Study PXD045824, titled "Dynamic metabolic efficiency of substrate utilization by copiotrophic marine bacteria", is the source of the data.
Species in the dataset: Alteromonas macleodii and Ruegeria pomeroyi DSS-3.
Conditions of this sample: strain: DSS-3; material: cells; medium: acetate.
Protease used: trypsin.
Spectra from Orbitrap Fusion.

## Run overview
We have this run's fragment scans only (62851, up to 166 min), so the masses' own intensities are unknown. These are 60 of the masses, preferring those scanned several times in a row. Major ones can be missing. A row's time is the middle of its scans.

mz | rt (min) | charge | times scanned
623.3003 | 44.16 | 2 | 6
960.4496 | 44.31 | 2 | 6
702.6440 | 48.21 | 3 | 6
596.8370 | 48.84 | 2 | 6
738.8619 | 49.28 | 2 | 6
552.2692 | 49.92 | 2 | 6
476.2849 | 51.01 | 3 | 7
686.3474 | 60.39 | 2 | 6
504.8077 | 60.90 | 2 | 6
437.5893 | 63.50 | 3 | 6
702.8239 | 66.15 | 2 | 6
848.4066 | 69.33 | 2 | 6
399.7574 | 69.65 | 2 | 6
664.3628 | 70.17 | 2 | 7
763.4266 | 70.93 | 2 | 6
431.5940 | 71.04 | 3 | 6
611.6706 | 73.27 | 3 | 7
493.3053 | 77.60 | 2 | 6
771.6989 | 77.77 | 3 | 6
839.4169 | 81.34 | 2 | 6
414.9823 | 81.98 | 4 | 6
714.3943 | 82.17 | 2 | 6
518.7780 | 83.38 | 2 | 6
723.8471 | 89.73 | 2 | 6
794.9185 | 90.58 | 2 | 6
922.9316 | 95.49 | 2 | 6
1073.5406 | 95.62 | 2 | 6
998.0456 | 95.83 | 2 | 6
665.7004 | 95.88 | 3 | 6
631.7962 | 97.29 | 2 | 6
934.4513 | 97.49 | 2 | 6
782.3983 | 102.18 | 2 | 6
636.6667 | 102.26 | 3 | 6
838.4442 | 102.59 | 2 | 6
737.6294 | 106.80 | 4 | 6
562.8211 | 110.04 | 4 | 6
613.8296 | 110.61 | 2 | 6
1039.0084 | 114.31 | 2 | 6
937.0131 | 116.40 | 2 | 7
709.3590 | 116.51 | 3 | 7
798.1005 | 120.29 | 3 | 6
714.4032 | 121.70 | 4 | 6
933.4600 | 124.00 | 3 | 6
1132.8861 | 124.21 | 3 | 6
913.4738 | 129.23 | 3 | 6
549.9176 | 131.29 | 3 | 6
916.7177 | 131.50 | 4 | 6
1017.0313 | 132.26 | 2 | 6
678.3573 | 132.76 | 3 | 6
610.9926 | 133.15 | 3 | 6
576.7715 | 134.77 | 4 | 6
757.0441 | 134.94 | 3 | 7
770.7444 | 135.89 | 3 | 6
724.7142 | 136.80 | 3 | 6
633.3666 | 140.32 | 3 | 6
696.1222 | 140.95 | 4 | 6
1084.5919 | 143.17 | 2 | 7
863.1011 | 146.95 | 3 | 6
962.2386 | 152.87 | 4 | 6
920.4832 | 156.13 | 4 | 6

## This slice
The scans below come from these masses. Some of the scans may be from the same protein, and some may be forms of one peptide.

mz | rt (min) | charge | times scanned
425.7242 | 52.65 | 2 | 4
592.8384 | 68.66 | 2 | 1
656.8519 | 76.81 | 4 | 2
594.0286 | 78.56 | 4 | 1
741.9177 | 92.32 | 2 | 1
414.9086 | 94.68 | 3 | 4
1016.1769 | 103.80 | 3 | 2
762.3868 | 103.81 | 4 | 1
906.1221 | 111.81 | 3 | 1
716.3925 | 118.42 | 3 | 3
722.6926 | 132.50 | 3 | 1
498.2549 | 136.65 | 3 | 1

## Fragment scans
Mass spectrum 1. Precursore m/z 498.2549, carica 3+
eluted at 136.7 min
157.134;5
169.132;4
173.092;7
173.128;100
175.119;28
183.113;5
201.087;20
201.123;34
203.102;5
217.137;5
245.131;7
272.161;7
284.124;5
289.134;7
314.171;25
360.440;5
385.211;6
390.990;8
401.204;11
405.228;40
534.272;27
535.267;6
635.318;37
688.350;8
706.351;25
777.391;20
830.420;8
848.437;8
Fragment annotation: 175.119 y1+ +R, 405.228 y3+ +VM, 534.272 y4+ +E, 635.318 y5+ +T, 706.351 y6+ +A, 777.391 y7+ +A, 848.437 y8+ +A, 201.123 b2+ +SL, 272.161 b3+ +A, 401.204 b4+ +E, 289.134 y2-NH3+, 688.350 y6-H2O+, 830.420 y8-H2O+, 183.113 b2-H2O+, 173.128 a2+, 173.092 int(AT), 201.087 int(AE), 217.137 int(IM-CO), 245.131 int(IM), 314.171 int(LAE)
Possible identities:
* SLAEIMAAATEVMR (very strong, 99%)

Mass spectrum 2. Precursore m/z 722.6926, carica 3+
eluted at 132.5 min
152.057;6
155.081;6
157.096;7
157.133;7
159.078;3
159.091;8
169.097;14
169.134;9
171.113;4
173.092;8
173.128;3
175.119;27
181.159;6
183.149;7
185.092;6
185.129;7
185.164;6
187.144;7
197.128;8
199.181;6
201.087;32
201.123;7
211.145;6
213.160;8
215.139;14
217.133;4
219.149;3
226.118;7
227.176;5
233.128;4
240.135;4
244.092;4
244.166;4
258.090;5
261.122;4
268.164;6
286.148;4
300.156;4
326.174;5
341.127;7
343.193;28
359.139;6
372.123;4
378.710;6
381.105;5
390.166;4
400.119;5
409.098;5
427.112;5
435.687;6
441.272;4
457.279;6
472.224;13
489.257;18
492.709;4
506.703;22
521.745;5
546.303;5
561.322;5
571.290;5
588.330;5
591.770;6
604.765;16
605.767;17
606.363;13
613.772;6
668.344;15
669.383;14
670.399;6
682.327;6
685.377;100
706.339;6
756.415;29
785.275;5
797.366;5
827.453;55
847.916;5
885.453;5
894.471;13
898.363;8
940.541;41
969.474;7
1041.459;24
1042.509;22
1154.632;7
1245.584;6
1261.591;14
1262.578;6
Fragment annotation: no ion series assigned
Possible identities: unknown

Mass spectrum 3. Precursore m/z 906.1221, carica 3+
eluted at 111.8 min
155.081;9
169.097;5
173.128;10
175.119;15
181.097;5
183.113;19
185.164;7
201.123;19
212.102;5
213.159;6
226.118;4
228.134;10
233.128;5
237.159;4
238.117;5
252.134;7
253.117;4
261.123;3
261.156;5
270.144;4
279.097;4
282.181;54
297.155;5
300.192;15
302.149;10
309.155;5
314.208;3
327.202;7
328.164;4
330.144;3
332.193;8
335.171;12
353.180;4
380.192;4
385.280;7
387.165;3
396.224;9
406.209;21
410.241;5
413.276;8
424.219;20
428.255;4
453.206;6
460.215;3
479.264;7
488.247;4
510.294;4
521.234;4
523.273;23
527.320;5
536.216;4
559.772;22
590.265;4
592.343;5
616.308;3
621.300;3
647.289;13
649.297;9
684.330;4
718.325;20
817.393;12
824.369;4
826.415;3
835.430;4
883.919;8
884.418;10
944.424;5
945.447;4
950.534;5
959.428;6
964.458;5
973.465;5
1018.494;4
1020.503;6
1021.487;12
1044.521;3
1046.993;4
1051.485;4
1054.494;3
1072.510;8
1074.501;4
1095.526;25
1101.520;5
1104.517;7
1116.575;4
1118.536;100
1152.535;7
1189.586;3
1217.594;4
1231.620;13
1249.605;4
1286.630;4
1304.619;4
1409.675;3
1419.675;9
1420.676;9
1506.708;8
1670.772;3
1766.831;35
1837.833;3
Fragment annotation: 175.119 y1+ +R, 453.206 y3+ +YD, 590.265 y4+ +H, 647.289 y5+ +G, 718.325 y6+ +A, 817.393 y7+ +V, 964.458 y8+ +F, 1021.487 y9+ +G, 1118.536 y10+ +P, 559.772 y10++, 1231.620 y11+ +L, 616.308 y11++, 1419.675 y13+ +GM, 1506.708 y14+ +S, 1766.831 y16+ +PY, 883.919 y16++, 1018.494 y19++ +PTA, 1046.993 y20++ +G, 1095.526 y21++ +P, 1152.535 y22++ +N, 201.123 b2+ +VT, 300.192 b3+ +V, 413.276 b4+ +I, 527.320 b5+ +N, 950.534 b10+, 1101.520 y10-NH3+, 1249.605 y24-H2O++, 183.113 b2-H2O+, 282.181 b3-H2O+, 510.294 b5-NH3+, 173.128 a2+, 385.280 a4+, 155.081 int(PG), 169.097 int(AP), 185.164 int(VI-CO), 212.102 int(NP), 213.159 int(VI), 228.134 int(IN), 233.128 int(PY-CO), 252.134 int(PGP), 261.123 int(PY), 270.144 int(PTA), 302.149 int(PGF), 314.208 int(TVI), 327.202 int(VIN), 353.180 int(PGPT), 424.219 int(PGPTA), 536.216 int(PYSGM), 649.297 int(PYSGML), 884.418 y16++ isotope, 1420.676 y13+ isotope
Possible identities:
* VTVINPGPTAPYSGMLPGFVAGHYDR (very strong, 99%)
Likely interfering peptide: YDIPREQAMLSYTQNAQDLFANK (3+, m/z 906.11): 261.156 y2+, 279.097 b2+, 332.193 y3+, 479.264 y4+, 592.343 y5+, 835.430 y7+, 1020.503 y9+, 1104.517 b9+, 1217.594 b10+

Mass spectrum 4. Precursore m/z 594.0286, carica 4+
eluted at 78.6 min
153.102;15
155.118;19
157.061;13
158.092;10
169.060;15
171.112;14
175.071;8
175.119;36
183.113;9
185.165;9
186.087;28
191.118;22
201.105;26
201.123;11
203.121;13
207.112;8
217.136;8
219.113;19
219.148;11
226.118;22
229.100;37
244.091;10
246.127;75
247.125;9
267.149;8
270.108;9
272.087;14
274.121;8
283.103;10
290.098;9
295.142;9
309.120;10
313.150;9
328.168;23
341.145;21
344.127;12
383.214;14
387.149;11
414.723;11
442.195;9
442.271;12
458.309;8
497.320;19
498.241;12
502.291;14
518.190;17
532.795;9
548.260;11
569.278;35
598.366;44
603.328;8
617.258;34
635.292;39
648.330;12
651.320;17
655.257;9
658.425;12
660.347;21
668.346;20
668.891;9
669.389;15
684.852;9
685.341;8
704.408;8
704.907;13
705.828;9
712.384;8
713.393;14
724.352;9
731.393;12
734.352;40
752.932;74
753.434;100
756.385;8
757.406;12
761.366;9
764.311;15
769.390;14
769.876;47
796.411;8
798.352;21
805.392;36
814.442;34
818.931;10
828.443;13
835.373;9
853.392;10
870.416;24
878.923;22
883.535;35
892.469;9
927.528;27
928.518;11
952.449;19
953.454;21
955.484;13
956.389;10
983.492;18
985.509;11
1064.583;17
Fragment annotation: 497.320 y4+, 598.366 y5+ +T, 713.393 y6+ +D, 814.442 y7+ +T, 927.528 y8+ +L, 1064.583 y9+ +H, 532.795 y9++, 648.330 y11++ +C(cam)A, 734.352 y13++ +GD, 769.876 y14++ +A, 805.392 y15++ +A, 878.923 y16++ +F, 175.071 b2+ +SS, 290.098 b3+ +D, 387.149 b4+ +P, 518.190 b5+ +M, 617.258 b6+ +V, 761.366 y14-NH3++, 870.416 y16-NH3++, 157.061 b2-H2O+, 272.087 b3-H2O+, 244.091 int(AGD), 328.168 int(PMV), 344.127 int(DPM)
Possible identities:
* SSDPMVFAAGDC(cam)AHLTDTPRPK (very strong, 99%)

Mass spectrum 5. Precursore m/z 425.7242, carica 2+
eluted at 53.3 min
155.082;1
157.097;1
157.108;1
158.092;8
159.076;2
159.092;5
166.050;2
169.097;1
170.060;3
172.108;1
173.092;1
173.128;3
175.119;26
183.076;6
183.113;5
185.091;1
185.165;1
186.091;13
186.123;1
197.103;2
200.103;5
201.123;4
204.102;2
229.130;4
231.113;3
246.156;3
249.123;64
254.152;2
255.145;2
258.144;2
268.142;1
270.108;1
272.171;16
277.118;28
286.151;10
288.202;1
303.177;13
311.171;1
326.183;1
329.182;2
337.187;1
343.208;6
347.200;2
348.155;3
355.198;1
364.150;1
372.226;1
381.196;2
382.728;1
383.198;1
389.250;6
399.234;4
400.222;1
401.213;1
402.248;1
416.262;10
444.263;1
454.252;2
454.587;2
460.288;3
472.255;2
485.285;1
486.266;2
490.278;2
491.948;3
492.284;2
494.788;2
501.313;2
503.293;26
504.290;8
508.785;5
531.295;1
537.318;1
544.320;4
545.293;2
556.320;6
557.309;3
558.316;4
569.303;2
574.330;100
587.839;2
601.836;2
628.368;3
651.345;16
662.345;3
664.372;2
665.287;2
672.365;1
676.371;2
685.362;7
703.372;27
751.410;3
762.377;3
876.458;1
Fragment annotation: 175.119 y1+ +R, 246.156 y2+ +A, 303.177 y3+ +G, 416.262 y4+ +L, 503.293 y5+ +S, 574.330 y6+ +A, 703.372 y7+ +E, 277.118 b2+ +FE, 348.155 b3+ +A, 157.108 y1-H2O+, 158.092 y1-NH3+, 229.130 y2-NH3+, 286.151 y3-NH3+, 399.234 y4-NH3+, 485.285 y5-H2O+, 486.266 y5-NH3+, 556.320 y6-H2O+, 557.309 y6-NH3+, 685.362 y7-H2O+, 249.123 a2+, 159.076 int(AS), 173.128 int(SL-CO), 183.113 int(SL-H2O), 201.123 int(SL), 258.144 int(SLG), 329.182 int(ASLG)
Possible identities:
* FEASLGAR (very strong, 99%)

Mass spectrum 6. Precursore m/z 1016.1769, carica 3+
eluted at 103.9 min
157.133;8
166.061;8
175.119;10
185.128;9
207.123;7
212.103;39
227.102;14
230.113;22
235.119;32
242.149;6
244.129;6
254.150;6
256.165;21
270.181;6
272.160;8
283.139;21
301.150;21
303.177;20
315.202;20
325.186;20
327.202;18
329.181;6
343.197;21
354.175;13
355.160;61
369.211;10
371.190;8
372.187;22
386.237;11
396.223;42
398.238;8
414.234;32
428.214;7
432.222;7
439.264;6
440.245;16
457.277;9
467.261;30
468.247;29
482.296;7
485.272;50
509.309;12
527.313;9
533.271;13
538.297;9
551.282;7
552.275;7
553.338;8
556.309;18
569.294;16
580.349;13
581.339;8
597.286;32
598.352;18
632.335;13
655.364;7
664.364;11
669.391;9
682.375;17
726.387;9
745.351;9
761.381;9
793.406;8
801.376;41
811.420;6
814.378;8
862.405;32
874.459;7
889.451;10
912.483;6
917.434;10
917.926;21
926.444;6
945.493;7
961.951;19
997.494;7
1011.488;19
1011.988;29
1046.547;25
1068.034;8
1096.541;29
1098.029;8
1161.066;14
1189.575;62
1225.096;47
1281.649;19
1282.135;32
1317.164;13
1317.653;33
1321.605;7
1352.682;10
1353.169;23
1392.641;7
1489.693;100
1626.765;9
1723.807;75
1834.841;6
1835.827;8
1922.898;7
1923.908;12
Fragment annotation: 175.119 y1+ +R, 303.177 y3+ +GA, 432.222 y4+ +E, 533.271 y5+ +T, 632.335 y6+ +V, 761.381 y7+ +E, 874.459 y8+ +L, 945.493 y9+ +A, 1046.547 y10+ +T, 1321.605 y12+ +C(cam)D, 1392.641 y13+ +A, 1489.693 y14+ +P, 745.351 y14++, 1626.765 y15+ +H, 1723.807 y16+ +P, 862.405 y16++, 926.444 y17++ +Q, 1922.898 y18+ +A, 961.951 y18++, 1011.488 y19++ +V, 1068.034 y20++ +I, 1096.541 y21++ +G, 1161.066 y22++ +E, 1189.575 y23++ +G, 1225.096 y24++ +A, 1281.649 y25++ +L, 1317.164 y26++ +A, 1352.682 y27++ +A, 230.113 b3+ +ASA, 343.197 b4+ +I, 414.234 b5+ +A, 485.272 b6+ +A, 598.352 b7+ +L, 669.391 b8+ +A, 912.483 b11+ +GEG, 372.187 y7-H2O++, 1834.841 y17-NH3+, 917.434 y17-H2O++, 917.926 y17-NH3++, 212.103 b3-H2O+, 325.186 b4-H2O+, 396.223 b5-H2O+, 467.261 b6-H2O+, 580.349 b7-H2O+, 315.202 a4+, 386.237 a5+, 457.277 a6+, 157.133 int(AI-CO), 185.128 int(AI), 207.123 int(PH-CO), 235.119 int(PH), 242.149 int(LAG), 254.150 int(SAI-H2O), 256.165 int(AIA), 270.181 int(GIV), 272.160 int(SAI), 327.202 int(AIAA), 371.190 int(LAGE), 1011.988 y19++ isotope, 1923.908 y18+ isotope
Possible identities:
* ASAIAALAGEGIVAQPHPAC(cam)DTALEVTEGAR (very strong, 99%)

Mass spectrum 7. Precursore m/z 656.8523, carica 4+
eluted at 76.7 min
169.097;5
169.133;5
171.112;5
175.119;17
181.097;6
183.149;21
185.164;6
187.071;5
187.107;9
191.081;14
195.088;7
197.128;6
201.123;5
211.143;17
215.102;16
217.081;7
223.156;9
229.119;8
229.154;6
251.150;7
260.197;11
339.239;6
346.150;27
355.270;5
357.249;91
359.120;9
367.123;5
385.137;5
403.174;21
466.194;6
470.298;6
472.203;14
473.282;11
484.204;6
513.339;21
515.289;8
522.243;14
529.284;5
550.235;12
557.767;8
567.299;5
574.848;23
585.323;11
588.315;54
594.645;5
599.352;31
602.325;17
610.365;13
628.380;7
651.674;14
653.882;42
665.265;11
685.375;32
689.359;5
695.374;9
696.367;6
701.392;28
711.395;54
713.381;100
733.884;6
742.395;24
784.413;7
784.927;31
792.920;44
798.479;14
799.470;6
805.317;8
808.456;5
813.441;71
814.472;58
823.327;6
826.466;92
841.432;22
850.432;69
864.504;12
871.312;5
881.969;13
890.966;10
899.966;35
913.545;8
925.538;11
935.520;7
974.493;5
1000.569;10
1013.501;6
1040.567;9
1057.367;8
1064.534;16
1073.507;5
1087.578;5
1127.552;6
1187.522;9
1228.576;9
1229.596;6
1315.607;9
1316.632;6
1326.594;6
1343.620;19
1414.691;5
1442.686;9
Fragment annotation: no ion series assigned
Possible identities: unknown

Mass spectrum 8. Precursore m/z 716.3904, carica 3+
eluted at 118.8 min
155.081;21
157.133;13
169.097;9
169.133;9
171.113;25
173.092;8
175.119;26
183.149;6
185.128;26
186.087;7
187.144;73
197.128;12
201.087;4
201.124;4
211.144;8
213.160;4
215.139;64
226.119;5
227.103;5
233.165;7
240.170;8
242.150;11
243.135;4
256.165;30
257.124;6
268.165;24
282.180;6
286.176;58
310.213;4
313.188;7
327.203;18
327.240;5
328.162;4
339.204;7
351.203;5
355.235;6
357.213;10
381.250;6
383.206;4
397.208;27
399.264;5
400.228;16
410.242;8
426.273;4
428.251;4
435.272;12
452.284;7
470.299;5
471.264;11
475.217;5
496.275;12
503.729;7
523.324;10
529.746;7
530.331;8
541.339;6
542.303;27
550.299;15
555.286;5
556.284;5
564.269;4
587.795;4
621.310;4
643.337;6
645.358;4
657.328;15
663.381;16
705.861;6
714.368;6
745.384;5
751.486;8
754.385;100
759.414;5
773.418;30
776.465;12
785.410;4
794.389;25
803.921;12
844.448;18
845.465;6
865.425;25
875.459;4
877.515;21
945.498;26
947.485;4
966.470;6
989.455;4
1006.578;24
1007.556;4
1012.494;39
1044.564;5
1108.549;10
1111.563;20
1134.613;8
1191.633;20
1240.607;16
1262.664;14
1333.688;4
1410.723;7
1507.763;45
Fragment annotation: 175.119 y1+ +R, 400.228 y3+ +PQ, 471.264 y4+ +A, 542.303 y5+ +A, 657.328 y6+ +D, 794.389 y7+ +H, 865.425 y8+ +A, 1012.494 y9+ +F, 1111.563 y10+ +V, 556.284 y10++, 1240.607 y11+ +E, 1410.723 y13+ +GI, 705.861 y13++, 1507.763 y14+ +P, 754.385 y14++, 803.921 y15++ +V, 215.139 b2+ +TL, 286.176 b3+ +A, 399.264 b4+ +L, 470.299 b5+ +A, 541.339 b6+ +A, 383.206 y3-NH3+, 745.384 y14-H2O++, 197.128 b2-H2O+, 268.165 b3-H2O+, 381.250 b4-H2O+, 452.284 b5-H2O+, 523.324 b6-H2O+, 776.465 b9-H2O+, 187.144 a2+, 155.081 int(PG), 157.133 int(LA-CO), 169.097 int(AP), 171.113 int(AV), 185.128 int(LA), 226.119 int(PQ), 242.150 int(AAV), 243.135 int(IE), 256.165 int(ALA), 327.203 int(ALAA), 339.204 int(AAVP), 355.235 int(LAAV), 397.208 int(PGIE), 496.275 int(PGIEV)
Possible identities:
* TLALAAVPGIEVFAHDAAPQR (very strong, 99%)

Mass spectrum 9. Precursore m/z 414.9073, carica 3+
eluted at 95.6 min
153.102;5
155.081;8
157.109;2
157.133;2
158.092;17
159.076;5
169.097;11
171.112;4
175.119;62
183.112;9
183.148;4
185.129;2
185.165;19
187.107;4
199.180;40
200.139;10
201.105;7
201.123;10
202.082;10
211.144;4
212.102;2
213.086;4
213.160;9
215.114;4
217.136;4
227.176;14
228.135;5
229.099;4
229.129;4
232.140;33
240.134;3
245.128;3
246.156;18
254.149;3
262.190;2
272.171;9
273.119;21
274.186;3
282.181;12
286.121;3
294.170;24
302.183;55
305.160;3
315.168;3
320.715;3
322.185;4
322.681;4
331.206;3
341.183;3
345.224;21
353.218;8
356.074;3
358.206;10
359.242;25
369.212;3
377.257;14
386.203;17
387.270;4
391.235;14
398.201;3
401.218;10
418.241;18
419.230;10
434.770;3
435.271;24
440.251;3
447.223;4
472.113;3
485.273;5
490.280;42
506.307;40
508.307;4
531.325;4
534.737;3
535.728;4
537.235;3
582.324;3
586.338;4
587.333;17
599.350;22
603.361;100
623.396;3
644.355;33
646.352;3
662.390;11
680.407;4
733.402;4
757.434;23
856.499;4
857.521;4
Fragment annotation: 175.119 y1+ +R, 246.156 y2+ +A, 359.242 y3+ +L, 490.280 y4+ +M, 587.333 y5+ +P, 294.170 y5++, 644.355 y6+ +G, 322.681 y6++, 757.434 y7+ +L, 856.499 y8+ +V, 159.076 b2+ +AS, 273.119 b3+ +N, 386.203 b4+ +L, 485.273 b5+ +V, 157.109 y1-H2O+, 158.092 y1-NH3+, 229.129 y2-NH3+, 358.206 a4+, 286.121 int(GPM), 315.168 int(SNL)
Possible identities:
* ASNLVLGPMLAR at M+1 (strong, 90%)

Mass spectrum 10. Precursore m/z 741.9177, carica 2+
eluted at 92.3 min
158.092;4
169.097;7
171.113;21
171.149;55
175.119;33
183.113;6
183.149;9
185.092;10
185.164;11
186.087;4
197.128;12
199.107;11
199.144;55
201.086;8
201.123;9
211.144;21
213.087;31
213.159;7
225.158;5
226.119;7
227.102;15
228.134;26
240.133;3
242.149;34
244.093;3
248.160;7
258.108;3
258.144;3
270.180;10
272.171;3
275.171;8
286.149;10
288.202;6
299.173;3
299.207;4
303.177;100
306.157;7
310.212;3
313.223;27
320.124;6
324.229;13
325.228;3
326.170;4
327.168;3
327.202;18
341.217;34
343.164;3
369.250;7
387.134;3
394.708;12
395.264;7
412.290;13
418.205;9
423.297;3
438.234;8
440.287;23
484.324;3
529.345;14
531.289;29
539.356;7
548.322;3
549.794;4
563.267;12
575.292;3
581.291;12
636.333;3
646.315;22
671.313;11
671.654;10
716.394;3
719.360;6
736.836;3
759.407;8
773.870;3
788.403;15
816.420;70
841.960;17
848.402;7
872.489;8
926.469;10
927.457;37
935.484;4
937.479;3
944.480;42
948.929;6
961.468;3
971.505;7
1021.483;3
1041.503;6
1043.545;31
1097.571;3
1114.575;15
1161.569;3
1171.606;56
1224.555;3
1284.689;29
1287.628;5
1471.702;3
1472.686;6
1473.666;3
Fragment annotation: 175.119 y1+ +R, 303.177 y2+ +Q, 418.205 y3+ +D, 531.289 y4+ +L, 646.315 y5+ +D, 759.407 y6+ +I, 816.420 y7+ +G, 944.480 y8+ +Q, 1043.545 y9+ +V, 1114.575 y10+ +A, 1171.606 y11+ +G, 1284.689 y12+ +L, 199.144 b2+ +VV, 369.250 b4+ +LG, 440.287 b5+ +A, 539.356 b6+ +V, 158.092 y1-NH3+, 286.149 y2-NH3+, 926.469 y8-H2O+, 927.457 y8-NH3+, 171.149 a2+, 412.290 a5+, 171.113 int(LG), 185.164 int(VL-CO), 186.087 int(QG), 213.159 int(VL), 228.134 int(VQ), 242.149 int(LGA), 244.093 int(DQ), 270.180 int(VLG), 299.173 int(AVQ), 341.217 int(VLGA)
Possible identities:
* VVLGAVQGIDLDQR (very strong, 99%)

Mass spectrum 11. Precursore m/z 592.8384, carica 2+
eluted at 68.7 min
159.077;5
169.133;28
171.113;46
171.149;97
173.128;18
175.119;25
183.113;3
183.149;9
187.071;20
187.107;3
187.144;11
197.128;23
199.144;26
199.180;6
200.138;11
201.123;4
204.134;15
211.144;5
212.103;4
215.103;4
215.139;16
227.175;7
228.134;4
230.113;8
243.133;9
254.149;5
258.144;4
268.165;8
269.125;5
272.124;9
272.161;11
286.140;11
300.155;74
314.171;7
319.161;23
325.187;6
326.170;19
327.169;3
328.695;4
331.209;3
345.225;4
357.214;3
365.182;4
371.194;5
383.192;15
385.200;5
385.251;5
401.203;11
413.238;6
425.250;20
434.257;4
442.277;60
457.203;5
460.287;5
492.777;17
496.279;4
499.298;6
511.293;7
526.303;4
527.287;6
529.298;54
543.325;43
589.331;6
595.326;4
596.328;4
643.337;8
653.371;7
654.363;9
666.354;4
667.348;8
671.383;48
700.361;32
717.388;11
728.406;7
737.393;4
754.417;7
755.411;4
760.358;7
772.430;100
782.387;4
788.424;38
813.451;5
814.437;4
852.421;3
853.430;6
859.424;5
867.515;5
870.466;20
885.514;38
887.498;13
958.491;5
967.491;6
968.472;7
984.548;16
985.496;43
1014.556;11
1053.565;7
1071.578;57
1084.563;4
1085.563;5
Fragment annotation: 175.119 y1+ +R, 345.225 y3+ +GL, 442.277 y4+ +P, 543.325 y5+ +T, 671.383 y6+ +Q, 772.430 y7+ +T, 885.514 y8+ +L, 1014.556 y9+ +E, 1071.578 y10+ +G, 171.113 b2+ +IG, 300.155 b3+ +E, 413.238 b4+ +L, 425.250 y4-NH3+, 526.303 y5-NH3+, 653.371 y6-H2O+, 654.363 y6-NH3+, 754.417 y7-H2O+, 755.411 y7-NH3+, 434.257 y8-H2O++, 1053.565 y10-H2O+, 527.287 y10-H2O++, 496.279 b5-H2O+, 272.161 a3+, 159.077 int(GE-CO), 187.071 int(GE), 187.144 int(LT-CO), 197.128 int(LT-H2O), 212.103 int(TQ-H2O), 215.139 int(LT), 230.113 int(TQ), 243.133 int(EL), 268.165 int(PGL), 327.169 int(QTP), 401.203 int(GELT)
Possible identities:
* IGELTQTPGLR (strong, 90%)
Likely interfering peptide: VVDGLGNPIDGK (2+, m/z 592.32): 199.144 b2+, 204.134 y2+, 314.171 b3+, 319.161 y3+, 371.194 b4+, 529.298 y5+, 643.337 y6+, 700.361 y7+, 813.451 y8+, 870.466 y9+, 985.496 y10+, 1084.563 y11+

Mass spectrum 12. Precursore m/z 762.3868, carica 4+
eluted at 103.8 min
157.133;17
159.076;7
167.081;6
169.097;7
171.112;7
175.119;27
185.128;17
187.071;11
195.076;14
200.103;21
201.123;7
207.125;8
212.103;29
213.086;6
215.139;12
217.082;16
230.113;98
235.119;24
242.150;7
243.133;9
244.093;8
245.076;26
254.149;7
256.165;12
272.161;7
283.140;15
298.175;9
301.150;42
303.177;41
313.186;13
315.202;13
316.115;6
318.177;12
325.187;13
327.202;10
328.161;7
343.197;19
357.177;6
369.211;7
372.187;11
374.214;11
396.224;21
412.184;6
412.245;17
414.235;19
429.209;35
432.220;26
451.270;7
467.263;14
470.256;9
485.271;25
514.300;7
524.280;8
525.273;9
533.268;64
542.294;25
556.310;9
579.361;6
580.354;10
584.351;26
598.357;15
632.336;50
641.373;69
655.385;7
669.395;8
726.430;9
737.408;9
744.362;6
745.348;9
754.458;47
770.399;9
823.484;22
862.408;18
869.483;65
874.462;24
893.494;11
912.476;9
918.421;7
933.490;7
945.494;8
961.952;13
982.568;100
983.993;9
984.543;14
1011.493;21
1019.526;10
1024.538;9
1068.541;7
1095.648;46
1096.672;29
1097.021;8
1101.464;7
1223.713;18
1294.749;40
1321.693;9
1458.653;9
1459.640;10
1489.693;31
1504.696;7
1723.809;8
The same neutral mass as scan 6, in a different charge state and at about the same time. Shared peaks include that scan's y8+, y9+, y14+, y14++, y16+, y16++, y18++ and y19++.
Fragment annotation: 175.119 y1+ +R, 303.177 y3+ +GA, 432.220 y4+ +E, 533.268 y5+ +T, 632.336 y6+ +V, 874.462 y8+ +LE, 945.494 y9+ +A, 1489.693 y14+, 745.348 y14++, 1723.809 y16+ +PH, 862.408 y16++, 961.952 y18++ +AQ, 1011.493 y19++ +V, 159.076 b2+ +AS, 230.113 b3+ +A, 343.197 b4+ +I, 414.235 b5+ +A, 485.271 b6+ +A, 598.357 b7+ +L, 669.395 b8+ +A, 912.476 b11+ +GEG, 372.187 y7-H2O++, 212.103 b3-H2O+, 325.187 b4-H2O+, 396.224 b5-H2O+, 467.263 b6-H2O+, 315.202 a4+, 242.150 int(LAG), 244.093 int(GEG), 254.149 int(SAI-H2O), 256.165 int(AIA), 272.161 int(SAI), 313.186 int(ALAG), 327.202 int(AIAA), 357.177 int(GEGI)
Possible identities:
* ASAIAALAGEGIVAQPHPAC(cam)DTALEVTEGAR (very strong, 99%)
Likely interfering peptide: DEATGERLDNLEDPFKLYR (3+, m/z 761.04): 245.076 b2+, 316.115 b3+, 579.361 y4+, 726.430 y5+, 823.484 y6+

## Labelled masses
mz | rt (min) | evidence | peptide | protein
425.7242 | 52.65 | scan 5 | FEASLGAR | NOL1/NOP2/sun family protein (Q5LRT7)
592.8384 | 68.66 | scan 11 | IGELTQTPGLR | Selenide,water dikinase, putative (Q5LPE9)
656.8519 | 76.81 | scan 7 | unknown | -
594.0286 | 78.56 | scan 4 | SSDPMVFAAGDC(cam)AHLTDTPRPK | Selenide,water dikinase, putative (Q5LPE9)
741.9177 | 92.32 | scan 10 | VVLGAVQGIDLDQR | Selenide,water dikinase, putative (Q5LPE9)
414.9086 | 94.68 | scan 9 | ASNLVLGPMLAR at M+1 | murA
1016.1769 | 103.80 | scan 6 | ASAIAALAGEGIVAQPHPAC(cam)DTALEVTEGAR | NOL1/NOP2/sun family protein (Q5LRT7)
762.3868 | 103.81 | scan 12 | ASAIAALAGEGIVAQPHPAC(cam)DTALEVTEGAR | NOL1/NOP2/sun family protein (Q5LRT7)
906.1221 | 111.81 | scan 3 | VTVINPGPTAPYSGMLPGFVAGHYDR | Selenide,water dikinase, putative (Q5LPE9)
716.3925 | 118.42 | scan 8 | TLALAAVPGIEVFAHDAAPQR | NOL1/NOP2/sun family protein (Q5LRT7)
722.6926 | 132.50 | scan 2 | unknown | -
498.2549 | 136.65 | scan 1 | SLAEIMAAATEVMR | Selenide,water dikinase, putative (Q5LPE9)

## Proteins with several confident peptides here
- Scans 1, 3, 4, 10 and 11: 5 peptides of Selenide,water dikinase, putative (SPO2899, Q5LPE9). These scans cover residues 38-63, 81-94, 273-294, 498-511 and 706-716 of its 719 residues.
- Scans 5, 6, 8 and 12: 3 peptides of NOL1/NOP2/sun family protein (SPO2037, Q5LRT7). These scans cover residues 125-132, 158-188 and 234-254 of its 391 residues.